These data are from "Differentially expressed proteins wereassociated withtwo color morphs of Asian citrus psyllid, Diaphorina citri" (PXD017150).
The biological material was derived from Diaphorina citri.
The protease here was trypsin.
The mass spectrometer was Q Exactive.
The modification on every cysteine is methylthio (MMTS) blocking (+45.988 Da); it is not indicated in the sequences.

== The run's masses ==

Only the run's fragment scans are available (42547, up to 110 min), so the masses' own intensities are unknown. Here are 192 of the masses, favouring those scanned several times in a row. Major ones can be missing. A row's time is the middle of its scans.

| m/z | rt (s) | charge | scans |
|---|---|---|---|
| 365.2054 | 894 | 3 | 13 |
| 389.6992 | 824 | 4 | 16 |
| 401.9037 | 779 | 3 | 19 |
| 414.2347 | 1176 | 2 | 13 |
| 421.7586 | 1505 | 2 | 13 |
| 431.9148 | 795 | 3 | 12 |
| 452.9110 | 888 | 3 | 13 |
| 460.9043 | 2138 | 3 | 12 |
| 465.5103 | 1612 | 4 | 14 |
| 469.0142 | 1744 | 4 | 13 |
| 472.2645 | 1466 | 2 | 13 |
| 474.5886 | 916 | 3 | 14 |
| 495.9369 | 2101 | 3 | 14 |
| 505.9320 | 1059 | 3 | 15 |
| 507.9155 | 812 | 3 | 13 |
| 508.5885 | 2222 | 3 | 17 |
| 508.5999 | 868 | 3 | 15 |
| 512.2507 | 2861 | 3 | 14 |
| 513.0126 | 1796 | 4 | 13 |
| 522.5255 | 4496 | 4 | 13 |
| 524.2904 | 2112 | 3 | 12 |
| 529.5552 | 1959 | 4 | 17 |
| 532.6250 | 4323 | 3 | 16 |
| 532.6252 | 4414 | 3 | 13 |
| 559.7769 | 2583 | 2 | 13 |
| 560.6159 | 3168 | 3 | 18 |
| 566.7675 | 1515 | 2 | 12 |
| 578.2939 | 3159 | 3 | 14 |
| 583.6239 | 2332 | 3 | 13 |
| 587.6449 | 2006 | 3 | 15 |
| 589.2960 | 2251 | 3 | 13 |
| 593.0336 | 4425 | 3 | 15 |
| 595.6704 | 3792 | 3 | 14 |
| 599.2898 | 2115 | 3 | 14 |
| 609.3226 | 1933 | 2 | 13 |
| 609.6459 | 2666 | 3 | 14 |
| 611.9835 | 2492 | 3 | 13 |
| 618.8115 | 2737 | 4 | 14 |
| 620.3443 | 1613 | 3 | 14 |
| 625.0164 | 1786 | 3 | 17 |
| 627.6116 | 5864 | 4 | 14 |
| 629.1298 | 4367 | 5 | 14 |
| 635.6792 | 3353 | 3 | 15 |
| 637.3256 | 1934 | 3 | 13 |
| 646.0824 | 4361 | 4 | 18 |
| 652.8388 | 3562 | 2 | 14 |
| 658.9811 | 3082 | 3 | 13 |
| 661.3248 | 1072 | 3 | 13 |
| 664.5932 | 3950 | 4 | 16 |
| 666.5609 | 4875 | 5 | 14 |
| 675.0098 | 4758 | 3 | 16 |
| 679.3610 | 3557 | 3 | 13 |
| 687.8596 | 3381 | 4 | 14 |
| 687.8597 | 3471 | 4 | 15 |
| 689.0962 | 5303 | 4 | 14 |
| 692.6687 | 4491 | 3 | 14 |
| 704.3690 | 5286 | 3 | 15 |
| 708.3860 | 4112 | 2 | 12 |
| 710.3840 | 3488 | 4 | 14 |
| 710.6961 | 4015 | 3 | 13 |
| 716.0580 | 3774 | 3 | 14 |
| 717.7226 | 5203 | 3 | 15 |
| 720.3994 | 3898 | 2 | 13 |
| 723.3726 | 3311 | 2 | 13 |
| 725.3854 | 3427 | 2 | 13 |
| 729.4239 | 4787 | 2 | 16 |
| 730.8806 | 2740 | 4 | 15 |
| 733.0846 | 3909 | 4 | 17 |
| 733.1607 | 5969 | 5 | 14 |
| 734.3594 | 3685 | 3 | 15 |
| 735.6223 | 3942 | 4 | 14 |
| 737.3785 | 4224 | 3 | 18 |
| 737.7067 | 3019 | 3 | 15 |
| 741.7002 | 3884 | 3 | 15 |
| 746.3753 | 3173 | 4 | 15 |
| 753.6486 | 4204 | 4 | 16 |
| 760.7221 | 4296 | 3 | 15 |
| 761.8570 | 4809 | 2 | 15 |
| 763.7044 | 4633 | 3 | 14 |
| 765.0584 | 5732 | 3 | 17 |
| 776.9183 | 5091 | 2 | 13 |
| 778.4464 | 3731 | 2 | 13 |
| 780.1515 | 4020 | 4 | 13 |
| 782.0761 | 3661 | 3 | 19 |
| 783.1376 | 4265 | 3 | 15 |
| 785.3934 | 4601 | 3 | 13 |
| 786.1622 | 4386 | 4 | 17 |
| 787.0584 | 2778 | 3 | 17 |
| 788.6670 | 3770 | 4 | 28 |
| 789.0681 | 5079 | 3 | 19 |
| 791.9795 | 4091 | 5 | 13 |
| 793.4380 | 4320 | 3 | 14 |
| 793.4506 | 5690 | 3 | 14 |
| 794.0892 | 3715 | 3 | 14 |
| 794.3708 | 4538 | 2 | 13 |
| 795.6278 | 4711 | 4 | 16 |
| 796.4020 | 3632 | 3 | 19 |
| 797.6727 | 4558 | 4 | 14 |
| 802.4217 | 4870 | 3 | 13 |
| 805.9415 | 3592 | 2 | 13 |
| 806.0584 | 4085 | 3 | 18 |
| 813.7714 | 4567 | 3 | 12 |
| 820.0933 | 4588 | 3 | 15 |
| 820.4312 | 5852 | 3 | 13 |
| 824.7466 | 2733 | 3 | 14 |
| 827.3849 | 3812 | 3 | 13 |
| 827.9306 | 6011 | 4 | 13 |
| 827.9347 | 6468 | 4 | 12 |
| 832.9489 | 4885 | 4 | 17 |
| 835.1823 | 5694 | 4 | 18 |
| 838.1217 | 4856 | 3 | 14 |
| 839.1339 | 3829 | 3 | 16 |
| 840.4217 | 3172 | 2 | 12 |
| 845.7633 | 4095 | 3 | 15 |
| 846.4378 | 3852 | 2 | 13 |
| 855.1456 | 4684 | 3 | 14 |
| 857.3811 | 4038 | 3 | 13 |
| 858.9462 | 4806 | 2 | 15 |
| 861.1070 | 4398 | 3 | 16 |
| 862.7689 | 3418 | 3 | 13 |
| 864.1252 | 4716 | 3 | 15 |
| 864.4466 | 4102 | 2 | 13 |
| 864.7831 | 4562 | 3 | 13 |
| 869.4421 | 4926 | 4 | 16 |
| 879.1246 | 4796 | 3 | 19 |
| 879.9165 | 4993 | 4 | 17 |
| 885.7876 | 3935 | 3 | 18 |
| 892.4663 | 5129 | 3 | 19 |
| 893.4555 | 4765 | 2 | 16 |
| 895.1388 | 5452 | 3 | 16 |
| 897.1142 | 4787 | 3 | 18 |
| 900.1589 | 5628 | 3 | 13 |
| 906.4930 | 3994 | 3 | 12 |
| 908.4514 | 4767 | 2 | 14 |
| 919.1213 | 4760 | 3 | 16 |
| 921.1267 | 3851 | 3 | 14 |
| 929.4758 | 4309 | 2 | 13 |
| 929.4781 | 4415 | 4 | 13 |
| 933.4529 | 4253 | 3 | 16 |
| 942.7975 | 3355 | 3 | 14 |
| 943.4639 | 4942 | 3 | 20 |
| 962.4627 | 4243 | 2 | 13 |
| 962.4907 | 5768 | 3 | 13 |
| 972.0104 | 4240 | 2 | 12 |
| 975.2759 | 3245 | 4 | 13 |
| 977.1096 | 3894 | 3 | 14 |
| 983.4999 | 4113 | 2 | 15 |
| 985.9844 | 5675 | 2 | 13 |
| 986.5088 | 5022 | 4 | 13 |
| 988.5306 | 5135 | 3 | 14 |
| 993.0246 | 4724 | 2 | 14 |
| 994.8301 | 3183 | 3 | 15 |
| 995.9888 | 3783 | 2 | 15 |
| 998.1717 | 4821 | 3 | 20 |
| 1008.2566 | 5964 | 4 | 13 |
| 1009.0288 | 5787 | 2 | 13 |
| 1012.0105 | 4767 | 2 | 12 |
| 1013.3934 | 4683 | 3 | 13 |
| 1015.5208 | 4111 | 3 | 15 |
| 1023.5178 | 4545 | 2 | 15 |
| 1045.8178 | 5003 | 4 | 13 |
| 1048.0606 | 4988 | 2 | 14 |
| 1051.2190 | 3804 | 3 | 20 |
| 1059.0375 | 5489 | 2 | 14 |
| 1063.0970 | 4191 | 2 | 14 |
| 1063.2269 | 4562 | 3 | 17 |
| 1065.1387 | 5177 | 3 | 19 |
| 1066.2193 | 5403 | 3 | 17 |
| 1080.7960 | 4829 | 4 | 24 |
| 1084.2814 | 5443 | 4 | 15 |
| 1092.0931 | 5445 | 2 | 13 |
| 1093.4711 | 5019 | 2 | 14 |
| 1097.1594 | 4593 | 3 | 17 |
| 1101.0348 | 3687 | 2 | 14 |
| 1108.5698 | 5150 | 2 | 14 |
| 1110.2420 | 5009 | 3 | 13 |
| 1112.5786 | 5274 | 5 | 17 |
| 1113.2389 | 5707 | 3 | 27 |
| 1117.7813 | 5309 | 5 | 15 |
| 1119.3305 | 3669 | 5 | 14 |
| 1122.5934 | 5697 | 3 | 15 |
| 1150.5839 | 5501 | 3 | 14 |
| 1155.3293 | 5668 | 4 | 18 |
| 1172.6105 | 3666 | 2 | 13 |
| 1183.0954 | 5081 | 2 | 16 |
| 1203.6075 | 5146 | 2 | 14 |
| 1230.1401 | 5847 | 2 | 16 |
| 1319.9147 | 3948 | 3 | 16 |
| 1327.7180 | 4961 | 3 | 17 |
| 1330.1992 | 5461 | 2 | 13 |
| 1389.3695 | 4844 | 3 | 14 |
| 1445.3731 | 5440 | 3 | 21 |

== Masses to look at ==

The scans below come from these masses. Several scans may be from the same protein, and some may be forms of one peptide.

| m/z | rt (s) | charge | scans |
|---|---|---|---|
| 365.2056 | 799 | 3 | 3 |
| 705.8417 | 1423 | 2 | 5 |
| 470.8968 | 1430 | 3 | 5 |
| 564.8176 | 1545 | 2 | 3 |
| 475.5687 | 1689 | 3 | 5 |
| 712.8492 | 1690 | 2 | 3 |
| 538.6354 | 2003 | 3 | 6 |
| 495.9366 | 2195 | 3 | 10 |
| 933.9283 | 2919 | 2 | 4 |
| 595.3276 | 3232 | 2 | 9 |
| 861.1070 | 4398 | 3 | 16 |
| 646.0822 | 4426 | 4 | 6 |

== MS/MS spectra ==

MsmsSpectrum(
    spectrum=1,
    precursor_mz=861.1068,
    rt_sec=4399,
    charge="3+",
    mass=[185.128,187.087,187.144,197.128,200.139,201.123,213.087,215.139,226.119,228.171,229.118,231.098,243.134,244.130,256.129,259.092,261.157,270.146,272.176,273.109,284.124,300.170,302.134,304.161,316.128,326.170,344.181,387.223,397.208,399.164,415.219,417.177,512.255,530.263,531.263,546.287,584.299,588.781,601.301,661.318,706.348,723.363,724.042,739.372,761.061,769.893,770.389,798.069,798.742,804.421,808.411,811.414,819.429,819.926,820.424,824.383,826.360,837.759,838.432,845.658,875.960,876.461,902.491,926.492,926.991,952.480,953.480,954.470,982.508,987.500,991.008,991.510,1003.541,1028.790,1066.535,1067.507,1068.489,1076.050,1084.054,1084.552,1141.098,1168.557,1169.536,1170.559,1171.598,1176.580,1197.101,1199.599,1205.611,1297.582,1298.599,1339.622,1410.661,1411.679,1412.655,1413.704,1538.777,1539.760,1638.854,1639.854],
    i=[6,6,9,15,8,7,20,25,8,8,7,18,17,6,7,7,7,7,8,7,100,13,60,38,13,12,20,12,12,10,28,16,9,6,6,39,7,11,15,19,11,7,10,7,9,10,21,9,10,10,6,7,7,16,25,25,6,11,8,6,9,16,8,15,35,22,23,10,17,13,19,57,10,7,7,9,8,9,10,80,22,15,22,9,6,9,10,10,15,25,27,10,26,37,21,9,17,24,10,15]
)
Leading candidate: ATELWETIVKLETDKYDLEER (0.99)
Protein: Troponin T isoform X5 (LOC103514096, A0A3Q0J3F5)
Interpreted peaks:
284.124 → b3-18
302.134 → b3
304.161 → y2
326.170 → TEL-18 internal
344.181 → TEL internal
387.223 → a4
397.208 → b4-18
415.219 → b4
417.177 → WET internal
530.263 → TELW internal
546.287 → y4
601.301 → b5
661.318 → y5
769.893 → y12(2+)
819.429 → y13(2+)
824.383 → y6
875.960 → y14(2+)
876.461 → y14(2+) iso1
926.492 → y15(2+)
952.480 → y7
953.480 → y7 iso1
982.508 → y16-17(2+)
991.008 → y16(2+)
1066.535 → b18-17(2+)
1067.507 → y8
1084.054 → y17(2+)
1168.557 → y9
1297.582 → y10
1410.661 → y11
1538.777 → y12

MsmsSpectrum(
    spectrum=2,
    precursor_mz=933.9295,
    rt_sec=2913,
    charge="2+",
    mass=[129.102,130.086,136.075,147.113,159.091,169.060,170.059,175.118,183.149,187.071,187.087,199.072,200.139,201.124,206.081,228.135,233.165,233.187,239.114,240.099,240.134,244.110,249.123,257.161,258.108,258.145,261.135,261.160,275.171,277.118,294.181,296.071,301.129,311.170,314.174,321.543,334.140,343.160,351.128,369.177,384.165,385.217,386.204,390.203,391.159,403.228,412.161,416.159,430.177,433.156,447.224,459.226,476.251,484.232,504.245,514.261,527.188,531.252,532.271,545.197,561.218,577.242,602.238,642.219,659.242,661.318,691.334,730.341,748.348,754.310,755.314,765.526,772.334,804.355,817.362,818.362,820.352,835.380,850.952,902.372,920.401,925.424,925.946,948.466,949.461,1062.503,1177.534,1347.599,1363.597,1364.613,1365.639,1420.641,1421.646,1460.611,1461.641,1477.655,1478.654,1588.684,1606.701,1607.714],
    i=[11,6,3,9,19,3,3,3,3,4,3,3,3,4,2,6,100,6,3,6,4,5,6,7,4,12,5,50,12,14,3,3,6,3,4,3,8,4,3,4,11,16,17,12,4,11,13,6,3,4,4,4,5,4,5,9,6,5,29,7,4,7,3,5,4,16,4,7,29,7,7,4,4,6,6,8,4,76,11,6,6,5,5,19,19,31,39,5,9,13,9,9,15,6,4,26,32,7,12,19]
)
Leading candidate: LFEGGWDNLSSEEQQK (0.99)
Protein: Troponin T isoform X5 (LOC103514096, A0A3Q0J3F5)
Interpreted peaks:
129.102 → y1-18
130.086 → y1-17
147.113 → y1
159.091 → immonium W
169.060 → EG-18 internal
187.071 → EG internal
200.139 → NL-28 internal
201.124 → LS internal
228.135 → NL internal
233.165 → a2
240.099 → EQ-18 internal
244.110 → GW internal
249.123 → FE-28 internal
257.161 → y2-18
258.108 → EQ internal
258.145 → y2-17
261.160 → b2
275.171 → y2
277.118 → FE internal
301.129 → GGW internal
334.140 → FEG internal
343.160 → DNL internal
385.217 → y3-18
386.204 → y3-17
390.203 → b3
391.159 → FEGG internal
403.228 → y3
416.159 → WDN internal
433.156 → SSEE internal
447.224 → b4
476.251 → a5
504.245 → b5
514.261 → y4-18
532.271 → y4
661.318 → y5
730.341 → y6-18
748.348 → y6
817.362 → y7-18
818.362 → y7-17
835.380 → y7
902.372 → b8-17
925.424 → precursor-17(2+)
948.466 → y8
949.461 → y8 iso1
1062.503 → y9
1177.534 → y10
1363.597 → y11
1420.641 → y12
1421.646 → y12 iso1
1477.655 → y13
1478.654 → y13 iso1
1588.684 → y14-18
1606.701 → y14
1607.714 → y14 iso1

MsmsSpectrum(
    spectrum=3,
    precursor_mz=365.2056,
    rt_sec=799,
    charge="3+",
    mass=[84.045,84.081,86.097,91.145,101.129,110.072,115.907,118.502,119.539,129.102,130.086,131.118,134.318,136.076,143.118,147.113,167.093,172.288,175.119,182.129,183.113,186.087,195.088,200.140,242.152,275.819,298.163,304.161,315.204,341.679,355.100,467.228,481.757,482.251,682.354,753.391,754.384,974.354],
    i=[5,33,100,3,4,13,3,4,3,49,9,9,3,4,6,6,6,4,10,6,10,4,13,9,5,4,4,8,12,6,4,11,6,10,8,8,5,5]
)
Leading candidate: IQVASKYER (0.99)
Protein: Troponin T isoform X5 (LOC103514096, A0A3Q0J3F5)
Interpreted peaks:
84.045 → immonium E-18
84.081 → immonium K-17
86.097 → immonium L/I
136.076 → immonium Y
175.119 → y1
242.152 → b2
298.163 → y4(2+)
304.161 → y2
341.679 → y5(2+)
467.228 → y3
481.757 → y8-18(2+)
482.251 → y8-17(2+)
682.354 → y5
753.391 → y6

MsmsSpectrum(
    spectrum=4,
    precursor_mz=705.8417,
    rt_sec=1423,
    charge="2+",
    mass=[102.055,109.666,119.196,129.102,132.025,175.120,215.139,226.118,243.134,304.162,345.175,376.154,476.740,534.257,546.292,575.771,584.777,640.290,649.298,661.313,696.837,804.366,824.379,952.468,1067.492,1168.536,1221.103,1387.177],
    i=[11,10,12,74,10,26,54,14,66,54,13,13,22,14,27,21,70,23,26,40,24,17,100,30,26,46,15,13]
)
Relative to scan 1, the neutral mass is about 1170.63 Da lighter. The peaks in common include that scan's y2, y4, y5, y6, y7, y8 and y9.
Leading candidate: LETDKYDLEER (0.99)
Protein: Troponin T isoform X5 (LOC103514096, A0A3Q0J3F5)
Interpreted peaks:
102.055 → immonium E
175.120 → y1
215.139 → a2
243.134 → b2
304.162 → y2
345.175 → TDK internal
476.740 → y7(2+)
534.257 → y8(2+)
546.292 → y4
575.771 → y9-18(2+)
584.777 → y9(2+)
640.290 → y10-18(2+)
649.298 → y10(2+)
661.313 → y5
696.837 → precursor-18(2+)
824.379 → y6
952.468 → y7
1067.492 → y8
1168.536 → y9

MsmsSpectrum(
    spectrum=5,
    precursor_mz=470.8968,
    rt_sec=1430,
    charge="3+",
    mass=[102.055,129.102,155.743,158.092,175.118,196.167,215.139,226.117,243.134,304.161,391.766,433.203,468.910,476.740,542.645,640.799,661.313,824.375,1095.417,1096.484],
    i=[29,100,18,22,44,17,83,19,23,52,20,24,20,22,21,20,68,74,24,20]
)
The same neutral mass as scan 4, at another charge and at about the same time. Recurring here: that scan's b2, y1, y2, y5, y6 and y7(2+).
Leading candidate: LETDKYDLEER (0.99)
Protein: Troponin T isoform X5 (LOC103514096, A0A3Q0J3F5)
Interpreted peaks:
102.055 → immonium E
158.092 → y1-17
175.118 → y1
215.139 → a2
243.134 → b2
304.161 → y2
433.203 → y3
476.740 → y7(2+)
661.313 → y5
824.375 → y6

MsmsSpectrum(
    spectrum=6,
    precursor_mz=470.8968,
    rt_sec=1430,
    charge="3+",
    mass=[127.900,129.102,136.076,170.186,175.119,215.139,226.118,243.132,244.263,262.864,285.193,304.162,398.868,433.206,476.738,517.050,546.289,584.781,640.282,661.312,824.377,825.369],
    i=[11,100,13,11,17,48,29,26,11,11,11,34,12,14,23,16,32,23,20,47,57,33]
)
Same precursor as scan 5 and at about the same time. The peaks in common include scan 5's b2, y1, y2, y3, y5, y6 and y7(2+).
Leading candidate: LETDKYDLEER (0.99)
Protein: Troponin T isoform X5 (LOC103514096, A0A3Q0J3F5)
Interpreted peaks:
136.076 → immonium Y
175.119 → y1
215.139 → a2
243.132 → b2
304.162 → y2
433.206 → y3
476.738 → y7(2+)
546.289 → y4
584.781 → y9(2+)
640.282 → y10-18(2+)
661.312 → y5
824.377 → y6

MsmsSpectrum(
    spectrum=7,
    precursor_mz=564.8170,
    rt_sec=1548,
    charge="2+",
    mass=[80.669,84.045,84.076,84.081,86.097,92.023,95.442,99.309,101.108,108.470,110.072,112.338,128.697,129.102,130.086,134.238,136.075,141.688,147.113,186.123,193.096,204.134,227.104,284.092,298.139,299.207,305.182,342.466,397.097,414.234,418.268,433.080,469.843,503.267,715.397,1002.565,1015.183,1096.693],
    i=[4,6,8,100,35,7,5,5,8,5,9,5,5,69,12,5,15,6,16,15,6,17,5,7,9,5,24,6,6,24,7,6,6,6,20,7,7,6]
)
Leading candidate: KGLDPEALTGK (0.99)
Protein: Troponin T isoform X5 (LOC103514096, A0A3Q0J3F5)
Interpreted peaks:
84.045 → immonium E-18
84.081 → immonium K-17
86.097 → immonium L/I
101.108 → a1
129.102 → y1-18
130.086 → y1-17
147.113 → y1
186.123 → b2
204.134 → y2
298.139 → PEA internal
299.207 → b3
305.182 → y3
414.234 → b4
418.268 → y4
715.397 → y7

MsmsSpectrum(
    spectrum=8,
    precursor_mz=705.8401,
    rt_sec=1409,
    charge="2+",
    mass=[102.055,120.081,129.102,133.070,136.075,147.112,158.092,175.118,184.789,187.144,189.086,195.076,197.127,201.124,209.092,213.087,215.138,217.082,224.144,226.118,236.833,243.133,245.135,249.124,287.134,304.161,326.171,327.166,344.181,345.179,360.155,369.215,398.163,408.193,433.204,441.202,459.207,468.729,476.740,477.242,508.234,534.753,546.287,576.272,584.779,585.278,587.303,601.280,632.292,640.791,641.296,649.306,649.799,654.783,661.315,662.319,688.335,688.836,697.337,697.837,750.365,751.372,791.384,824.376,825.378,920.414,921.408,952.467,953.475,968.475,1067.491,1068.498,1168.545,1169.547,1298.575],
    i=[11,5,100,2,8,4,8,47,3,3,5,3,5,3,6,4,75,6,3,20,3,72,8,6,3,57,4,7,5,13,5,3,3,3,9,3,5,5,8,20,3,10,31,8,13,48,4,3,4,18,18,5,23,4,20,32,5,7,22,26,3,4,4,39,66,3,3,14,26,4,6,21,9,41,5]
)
The same neutral mass as scan 5, in a different charge state and at about the same time. Recurring here: that scan's b2, y1, y2, y3, y5, y6 and y7(2+).
Leading candidate: LETDKYDLEER (0.99)
Protein: Troponin T isoform X5 (LOC103514096, A0A3Q0J3F5)
Interpreted peaks:
102.055 → immonium E
136.075 → immonium Y
158.092 → y1-17
175.118 → y1
189.086 → TD-28 internal
215.138 → a2
217.082 → TD internal
243.133 → b2
287.134 → y2-17
304.161 → y2
326.171 → b3-18
327.166 → TDK-18 internal
344.181 → b3
345.179 → TDK internal
433.204 → y3
441.202 → b4-18
459.207 → b4
476.740 → y7(2+)
546.287 → y4
584.779 → y9(2+)
587.303 → b5
640.791 → y10-17(2+)
641.296 → y10-17(2+) iso1
661.315 → y5
750.365 → b6
824.376 → y6
952.467 → y7
1067.491 → y8
1168.545 → y9

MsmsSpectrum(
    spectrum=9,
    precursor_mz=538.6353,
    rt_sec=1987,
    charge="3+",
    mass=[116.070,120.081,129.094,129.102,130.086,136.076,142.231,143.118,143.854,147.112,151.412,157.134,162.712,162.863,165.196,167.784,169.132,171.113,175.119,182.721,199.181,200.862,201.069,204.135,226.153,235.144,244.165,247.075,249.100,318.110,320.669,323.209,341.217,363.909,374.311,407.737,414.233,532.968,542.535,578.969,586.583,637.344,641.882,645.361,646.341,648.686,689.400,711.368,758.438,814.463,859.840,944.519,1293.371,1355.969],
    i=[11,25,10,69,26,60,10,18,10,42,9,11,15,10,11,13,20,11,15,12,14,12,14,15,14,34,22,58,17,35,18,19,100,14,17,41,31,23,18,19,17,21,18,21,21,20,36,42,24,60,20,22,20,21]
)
Compared with scan 7, the neutral mass is about 485.26 Da heavier. Shared peaks include scan 7's b4 and y1. Moved by the same mass: that scan's y2 to 689.400 (y6 here).
Leading candidate: KGLDPEALTGKYPPK (0.99)
Protein: Troponin T isoform X5 (LOC103514096, A0A3Q0J3F5)
Interpreted peaks:
129.102 → y1-18
130.086 → y1-17
136.076 → immonium Y
147.112 → y1
171.113 → y3(2+)
226.153 → y2-18
244.165 → y2
320.669 → b6(2+)
323.209 → y3-18
341.217 → y3
414.233 → b4
637.344 → b12(2+)
689.400 → y6
711.368 → b7

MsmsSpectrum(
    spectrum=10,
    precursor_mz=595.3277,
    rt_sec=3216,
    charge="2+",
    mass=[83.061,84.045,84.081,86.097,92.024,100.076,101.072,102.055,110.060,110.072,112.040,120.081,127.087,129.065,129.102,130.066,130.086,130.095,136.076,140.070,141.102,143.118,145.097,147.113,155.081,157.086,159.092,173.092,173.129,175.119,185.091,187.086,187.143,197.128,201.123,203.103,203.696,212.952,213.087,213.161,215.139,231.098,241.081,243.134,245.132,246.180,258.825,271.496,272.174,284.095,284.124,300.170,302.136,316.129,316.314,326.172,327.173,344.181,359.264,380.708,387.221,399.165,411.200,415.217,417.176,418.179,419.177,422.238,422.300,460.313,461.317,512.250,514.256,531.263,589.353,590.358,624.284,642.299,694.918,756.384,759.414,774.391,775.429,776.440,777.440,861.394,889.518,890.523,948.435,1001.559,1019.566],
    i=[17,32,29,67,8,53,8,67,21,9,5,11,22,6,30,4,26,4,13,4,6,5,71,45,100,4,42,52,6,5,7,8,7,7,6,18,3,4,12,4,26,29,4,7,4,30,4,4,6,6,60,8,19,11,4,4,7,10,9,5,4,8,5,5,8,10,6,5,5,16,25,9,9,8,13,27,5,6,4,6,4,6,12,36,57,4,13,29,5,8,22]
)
Leading candidate: ATELWETIVK (0.99)
Protein: Troponin T isoform X5 (LOC103514096, A0A3Q0J3F5)
Interpreted peaks:
84.045 → immonium E-18
84.081 → immonium K-17
86.097 → immonium L/I
102.055 → immonium E
129.102 → y1-18
130.086 → y1-17
145.097 → a2
147.113 → y1
155.081 → b2-18
159.092 → immonium W
173.092 → b2
246.180 → y2
284.124 → b3-18
302.136 → b3
326.172 → TEL-18 internal
344.181 → TEL internal
359.264 → y3
387.221 → a4
399.165 → WET-18 internal
415.217 → b4
417.176 → WET internal
460.313 → y4
589.353 → y5
775.429 → y6

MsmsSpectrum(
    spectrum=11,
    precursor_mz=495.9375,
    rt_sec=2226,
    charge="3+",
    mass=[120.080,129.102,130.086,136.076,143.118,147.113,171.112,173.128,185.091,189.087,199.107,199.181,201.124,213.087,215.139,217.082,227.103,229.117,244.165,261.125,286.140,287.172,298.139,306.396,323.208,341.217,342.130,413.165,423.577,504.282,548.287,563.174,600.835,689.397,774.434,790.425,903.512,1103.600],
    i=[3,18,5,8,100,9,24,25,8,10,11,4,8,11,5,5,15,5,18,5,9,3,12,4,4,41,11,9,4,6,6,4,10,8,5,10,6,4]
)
Relative to scan 9, this peptide measures about 128.09 Da lighter. Recurring here: scan 9's y1, y2, y3 and y6. Shifted by that mass: scan 9's b4 to 286.140 (b3 here).
Leading candidate: GLDPEALTGKYPPK (0.99)
Protein: Troponin T isoform X5 (LOC103514096, A0A3Q0J3F5)
Interpreted peaks:
129.102 → y1-18
130.086 → y1-17
136.076 → immonium Y
143.118 → a2
147.113 → y1
171.112 → b2
185.091 → DP-28 internal
199.107 → PE-28 internal
201.124 → LD-28 internal
213.087 → DP internal
215.139 → LT internal
227.103 → PE internal
229.117 → LD internal
244.165 → y2
261.125 → YP internal
286.140 → b3
287.172 → TGK internal
298.139 → PEA internal
323.208 → y3-18
341.217 → y3
342.130 → DPE internal
413.165 → DPEA internal
504.282 → y4
600.835 → y11(2+)
689.397 → y6
1103.600 → y10

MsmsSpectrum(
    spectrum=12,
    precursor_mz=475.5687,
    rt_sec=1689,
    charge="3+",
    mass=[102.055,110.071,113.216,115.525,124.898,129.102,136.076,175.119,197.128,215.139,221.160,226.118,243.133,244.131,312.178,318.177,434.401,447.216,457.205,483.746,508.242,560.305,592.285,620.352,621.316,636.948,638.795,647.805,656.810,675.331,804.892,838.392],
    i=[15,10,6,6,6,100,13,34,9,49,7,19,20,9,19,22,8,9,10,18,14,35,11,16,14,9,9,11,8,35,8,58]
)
Against scan 4, the neutral mass is about 14.02 Da heavier. The peaks in common include that scan's b2 and y1. Moved by the same mass, divided by the ion's charge: scan 4's y2 to 318.177, y4 to 560.305, y5 to 675.331, y6 to 838.392, y7(2+) to 483.746.
Leading candidate: LETDKYDLEE(+14.02)R (0.85)
Protein: Troponin T isoform X5 (LOC103514096, A0A3Q0J3F5)
Interpreted peaks:
102.055 → immonium E
136.076 → immonium Y
175.119 → y1
215.139 → a2
243.133 → b2
244.131 → DK internal
318.177 → y2
447.216 → y3
483.746 → y7(2+)
508.242 → TDKY internal
560.305 → y4
675.331 → y5
838.392 → y6

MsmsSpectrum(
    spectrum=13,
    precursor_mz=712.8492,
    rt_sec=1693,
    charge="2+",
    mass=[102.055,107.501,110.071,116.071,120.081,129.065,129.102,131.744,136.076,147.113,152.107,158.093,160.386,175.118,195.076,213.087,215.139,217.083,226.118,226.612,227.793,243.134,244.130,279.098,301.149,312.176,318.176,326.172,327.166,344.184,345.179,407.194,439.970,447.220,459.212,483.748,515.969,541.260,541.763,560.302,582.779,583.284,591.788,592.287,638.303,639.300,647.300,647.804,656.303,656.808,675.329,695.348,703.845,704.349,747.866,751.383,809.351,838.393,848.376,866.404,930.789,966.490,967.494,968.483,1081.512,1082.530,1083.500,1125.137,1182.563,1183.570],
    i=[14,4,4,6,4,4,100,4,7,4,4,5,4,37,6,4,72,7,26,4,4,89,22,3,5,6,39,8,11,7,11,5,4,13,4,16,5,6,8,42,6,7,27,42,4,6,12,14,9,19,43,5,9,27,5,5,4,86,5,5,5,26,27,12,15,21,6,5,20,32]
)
The same neutral mass as scan 12, in a different charge state and at about the same time. The peaks in common include that scan's b2, y1, y2, y3, y4, y5, y6 and y7(2+).
Leading candidate: LETDKYDLEE(+14.02)R (0.90)
Protein: Troponin T isoform X5 (LOC103514096, A0A3Q0J3F5)
Interpreted peaks:
102.055 → immonium E
136.076 → immonium Y
158.093 → y1-17
175.118 → y1
215.139 → a2
217.083 → TD internal
243.134 → b2
244.130 → DK internal
279.098 → YD internal
301.149 → y2-17
318.176 → y2
326.172 → b3-18
327.166 → TDK-18 internal
344.184 → b3
345.179 → TDK internal
407.194 → DKY internal
447.220 → y3
459.212 → b4
483.748 → y7(2+)
541.260 → y8(2+)
541.763 → y8(2+) iso1
560.302 → y4
582.779 → y9-18(2+)
583.284 → y9-18(2+) iso1
591.788 → y9(2+)
647.300 → y10-18(2+)
647.804 → y10-18(2+) iso1
656.303 → y10(2+)
675.329 → y5
703.845 → precursor-18(2+)
838.393 → y6
848.376 → b7-17
966.490 → y7
967.494 → y7 iso1
1081.512 → y8
1182.563 → y9

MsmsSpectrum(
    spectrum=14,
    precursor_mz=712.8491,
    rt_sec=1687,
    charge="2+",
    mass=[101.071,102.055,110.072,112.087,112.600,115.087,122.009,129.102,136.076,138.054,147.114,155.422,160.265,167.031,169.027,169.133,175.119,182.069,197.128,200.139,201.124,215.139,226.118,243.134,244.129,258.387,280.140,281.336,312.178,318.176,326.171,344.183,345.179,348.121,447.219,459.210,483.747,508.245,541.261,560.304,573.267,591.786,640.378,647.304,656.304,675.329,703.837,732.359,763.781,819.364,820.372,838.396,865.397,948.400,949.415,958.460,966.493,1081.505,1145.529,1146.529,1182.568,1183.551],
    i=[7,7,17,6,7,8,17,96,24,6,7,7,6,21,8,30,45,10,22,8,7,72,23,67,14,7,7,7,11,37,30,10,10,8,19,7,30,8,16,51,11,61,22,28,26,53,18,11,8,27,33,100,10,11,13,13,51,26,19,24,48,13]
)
Same precursor as scan 13 and at about the same time. Shared peaks include that scan's y6, y7, y7(2+), y8, y8(2+), y9, y9(2+) and y10(2+).
Leading candidate: LETDKYDLEE(+14.02)R (0.80); or LETDKYDLE(+14.02)ER (0.05)
Protein: Troponin T isoform X5 (LOC103514096, A0A3Q0J3F5)
Interpreted peaks (first sequence):
102.055 → immonium E
112.087 → immonium R-17
136.076 → immonium Y
175.119 → y1
215.139 → a2
243.134 → b2
244.129 → DK internal
318.176 → y2
326.171 → b3-18
344.183 → b3
345.179 → TDK internal
447.219 → y3
459.210 → b4
483.747 → y7(2+)
541.261 → y8(2+)
560.304 → y4
591.786 → y9(2+)
647.304 → y10-18(2+)
656.304 → y10(2+)
675.329 → y5
703.837 → precursor-18(2+)
732.359 → b6-18
820.372 → y6-18
838.396 → y6
865.397 → b7
966.493 → y7
1081.505 → y8
1182.568 → y9

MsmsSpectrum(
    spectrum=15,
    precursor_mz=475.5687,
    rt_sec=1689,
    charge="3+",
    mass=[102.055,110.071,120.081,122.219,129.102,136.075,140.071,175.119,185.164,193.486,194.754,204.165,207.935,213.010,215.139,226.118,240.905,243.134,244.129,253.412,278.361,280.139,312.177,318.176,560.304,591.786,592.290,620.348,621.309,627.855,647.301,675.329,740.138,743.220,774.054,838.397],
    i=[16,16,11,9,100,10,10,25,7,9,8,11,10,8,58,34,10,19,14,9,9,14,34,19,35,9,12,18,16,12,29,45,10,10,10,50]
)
The same precursor as scan 12 and at about the same time. Recurring here: that scan's b2, y1, y2, y4, y5 and y6.
Leading candidate: LETDKYDLEE(+14.02)R (0.85); or LETDKYDLE(+14.02)ER (0.05)
Protein: Troponin T isoform X5 (LOC103514096, A0A3Q0J3F5)
Interpreted peaks (first sequence):
102.055 → immonium E
136.075 → immonium Y
175.119 → y1
215.139 → a2
243.134 → b2
244.129 → DK internal
318.176 → y2
560.304 → y4
591.786 → y9(2+)
592.290 → y9(2+) iso1
647.301 → y10-18(2+)
675.329 → y5
838.397 → y6

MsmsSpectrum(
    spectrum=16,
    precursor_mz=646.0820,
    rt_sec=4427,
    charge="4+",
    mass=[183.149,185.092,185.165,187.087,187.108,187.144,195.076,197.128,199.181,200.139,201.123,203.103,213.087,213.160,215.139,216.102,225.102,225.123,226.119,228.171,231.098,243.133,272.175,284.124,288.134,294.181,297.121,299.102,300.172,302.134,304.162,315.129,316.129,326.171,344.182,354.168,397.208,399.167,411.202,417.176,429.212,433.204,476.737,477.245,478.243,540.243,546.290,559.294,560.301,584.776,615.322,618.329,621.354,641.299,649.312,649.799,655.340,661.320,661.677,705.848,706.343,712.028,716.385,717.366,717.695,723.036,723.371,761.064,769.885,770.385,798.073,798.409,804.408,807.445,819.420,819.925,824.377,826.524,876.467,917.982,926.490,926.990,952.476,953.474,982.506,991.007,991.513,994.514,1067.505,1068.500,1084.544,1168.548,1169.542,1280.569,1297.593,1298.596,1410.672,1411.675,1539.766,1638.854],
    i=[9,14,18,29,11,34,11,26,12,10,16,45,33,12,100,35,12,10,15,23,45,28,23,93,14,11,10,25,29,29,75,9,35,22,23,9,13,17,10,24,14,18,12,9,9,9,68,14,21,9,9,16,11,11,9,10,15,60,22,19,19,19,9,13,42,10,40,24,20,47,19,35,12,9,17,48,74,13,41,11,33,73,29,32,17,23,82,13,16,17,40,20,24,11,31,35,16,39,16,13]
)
The same neutral mass as scan 1, at another charge and at about the same time. Recurring here: scan 1's y8, y9, y10, y11, y12(2+), y13(2+), y15(2+) and y16(2+).
Leading candidate: ATELWETIVKLETDKYDLEER (0.99)
Protein: Troponin T isoform X5 (LOC103514096, A0A3Q0J3F5)
Interpreted peaks:
284.124 → b3-18
302.134 → b3
304.162 → y2
326.171 → TEL-18 internal
344.182 → TEL internal
397.208 → b4-18
399.167 → WET-18 internal
411.202 → ELW-18 internal
417.176 → WET internal
429.212 → ELW internal
433.204 → y3
476.737 → y7(2+)
546.290 → y4
584.776 → y9(2+)
661.320 → y5
705.848 → y11(2+)
706.343 → y11(2+) iso1
723.036 → y17(3+)
769.885 → y12(2+)
819.420 → y13(2+)
824.377 → y6
917.982 → y15-17(2+)
926.490 → y15(2+)
952.476 → y7
953.474 → y7 iso1
982.506 → y16-17(2+)
991.007 → y16(2+)
1067.505 → y8
1068.500 → y8 iso1
1168.548 → y9
1169.542 → y9 iso1
1280.569 → y10-17
1297.593 → y10
1298.596 → y10 iso1
1410.672 → y11

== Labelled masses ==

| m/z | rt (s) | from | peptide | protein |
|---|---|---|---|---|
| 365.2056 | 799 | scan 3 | IQVASKYER | Troponin T isoform X5 (A0A3Q0J3F5) |
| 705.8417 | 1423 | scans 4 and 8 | LETDKYDLEER | Troponin T isoform X5 (A0A3Q0J3F5) |
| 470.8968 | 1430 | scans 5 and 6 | LETDKYDLEER | Troponin T isoform X5 (A0A3Q0J3F5) |
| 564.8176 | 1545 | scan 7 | KGLDPEALTGK | Troponin T isoform X5 (A0A3Q0J3F5) |
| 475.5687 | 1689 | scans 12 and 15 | LETDKYDLEE(+14.02)R | Troponin T isoform X5 (A0A3Q0J3F5) |
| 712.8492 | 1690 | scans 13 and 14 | LETDKYDLEE(+14.02)R | Troponin T isoform X5 (A0A3Q0J3F5) |
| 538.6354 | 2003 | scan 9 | KGLDPEALTGKYPPK | Troponin T isoform X5 (A0A3Q0J3F5) |
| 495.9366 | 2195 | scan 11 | GLDPEALTGKYPPK | Troponin T isoform X5 (A0A3Q0J3F5) |
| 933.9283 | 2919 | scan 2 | LFEGGWDNLSSEEQQK | Troponin T isoform X5 (A0A3Q0J3F5) |
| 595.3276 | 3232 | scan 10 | ATELWETIVK | Troponin T isoform X5 (A0A3Q0J3F5) |
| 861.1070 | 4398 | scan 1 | ATELWETIVKLETDKYDLEER | Troponin T isoform X5 (A0A3Q0J3F5) |
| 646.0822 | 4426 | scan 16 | ATELWETIVKLETDKYDLEER | Troponin T isoform X5 (A0A3Q0J3F5) |

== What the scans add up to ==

- Scans 1, 2, 3, 4, 5, 6, 7, 8, 9, 10, 11, 12, 13, 14, 15 and 16: 8 peptides of Troponin T isoform X5 (LOC103514096, A0A3Q0J3F5). These scans cover residues 198-218, 244-267 and 280-295 of its 379 residues.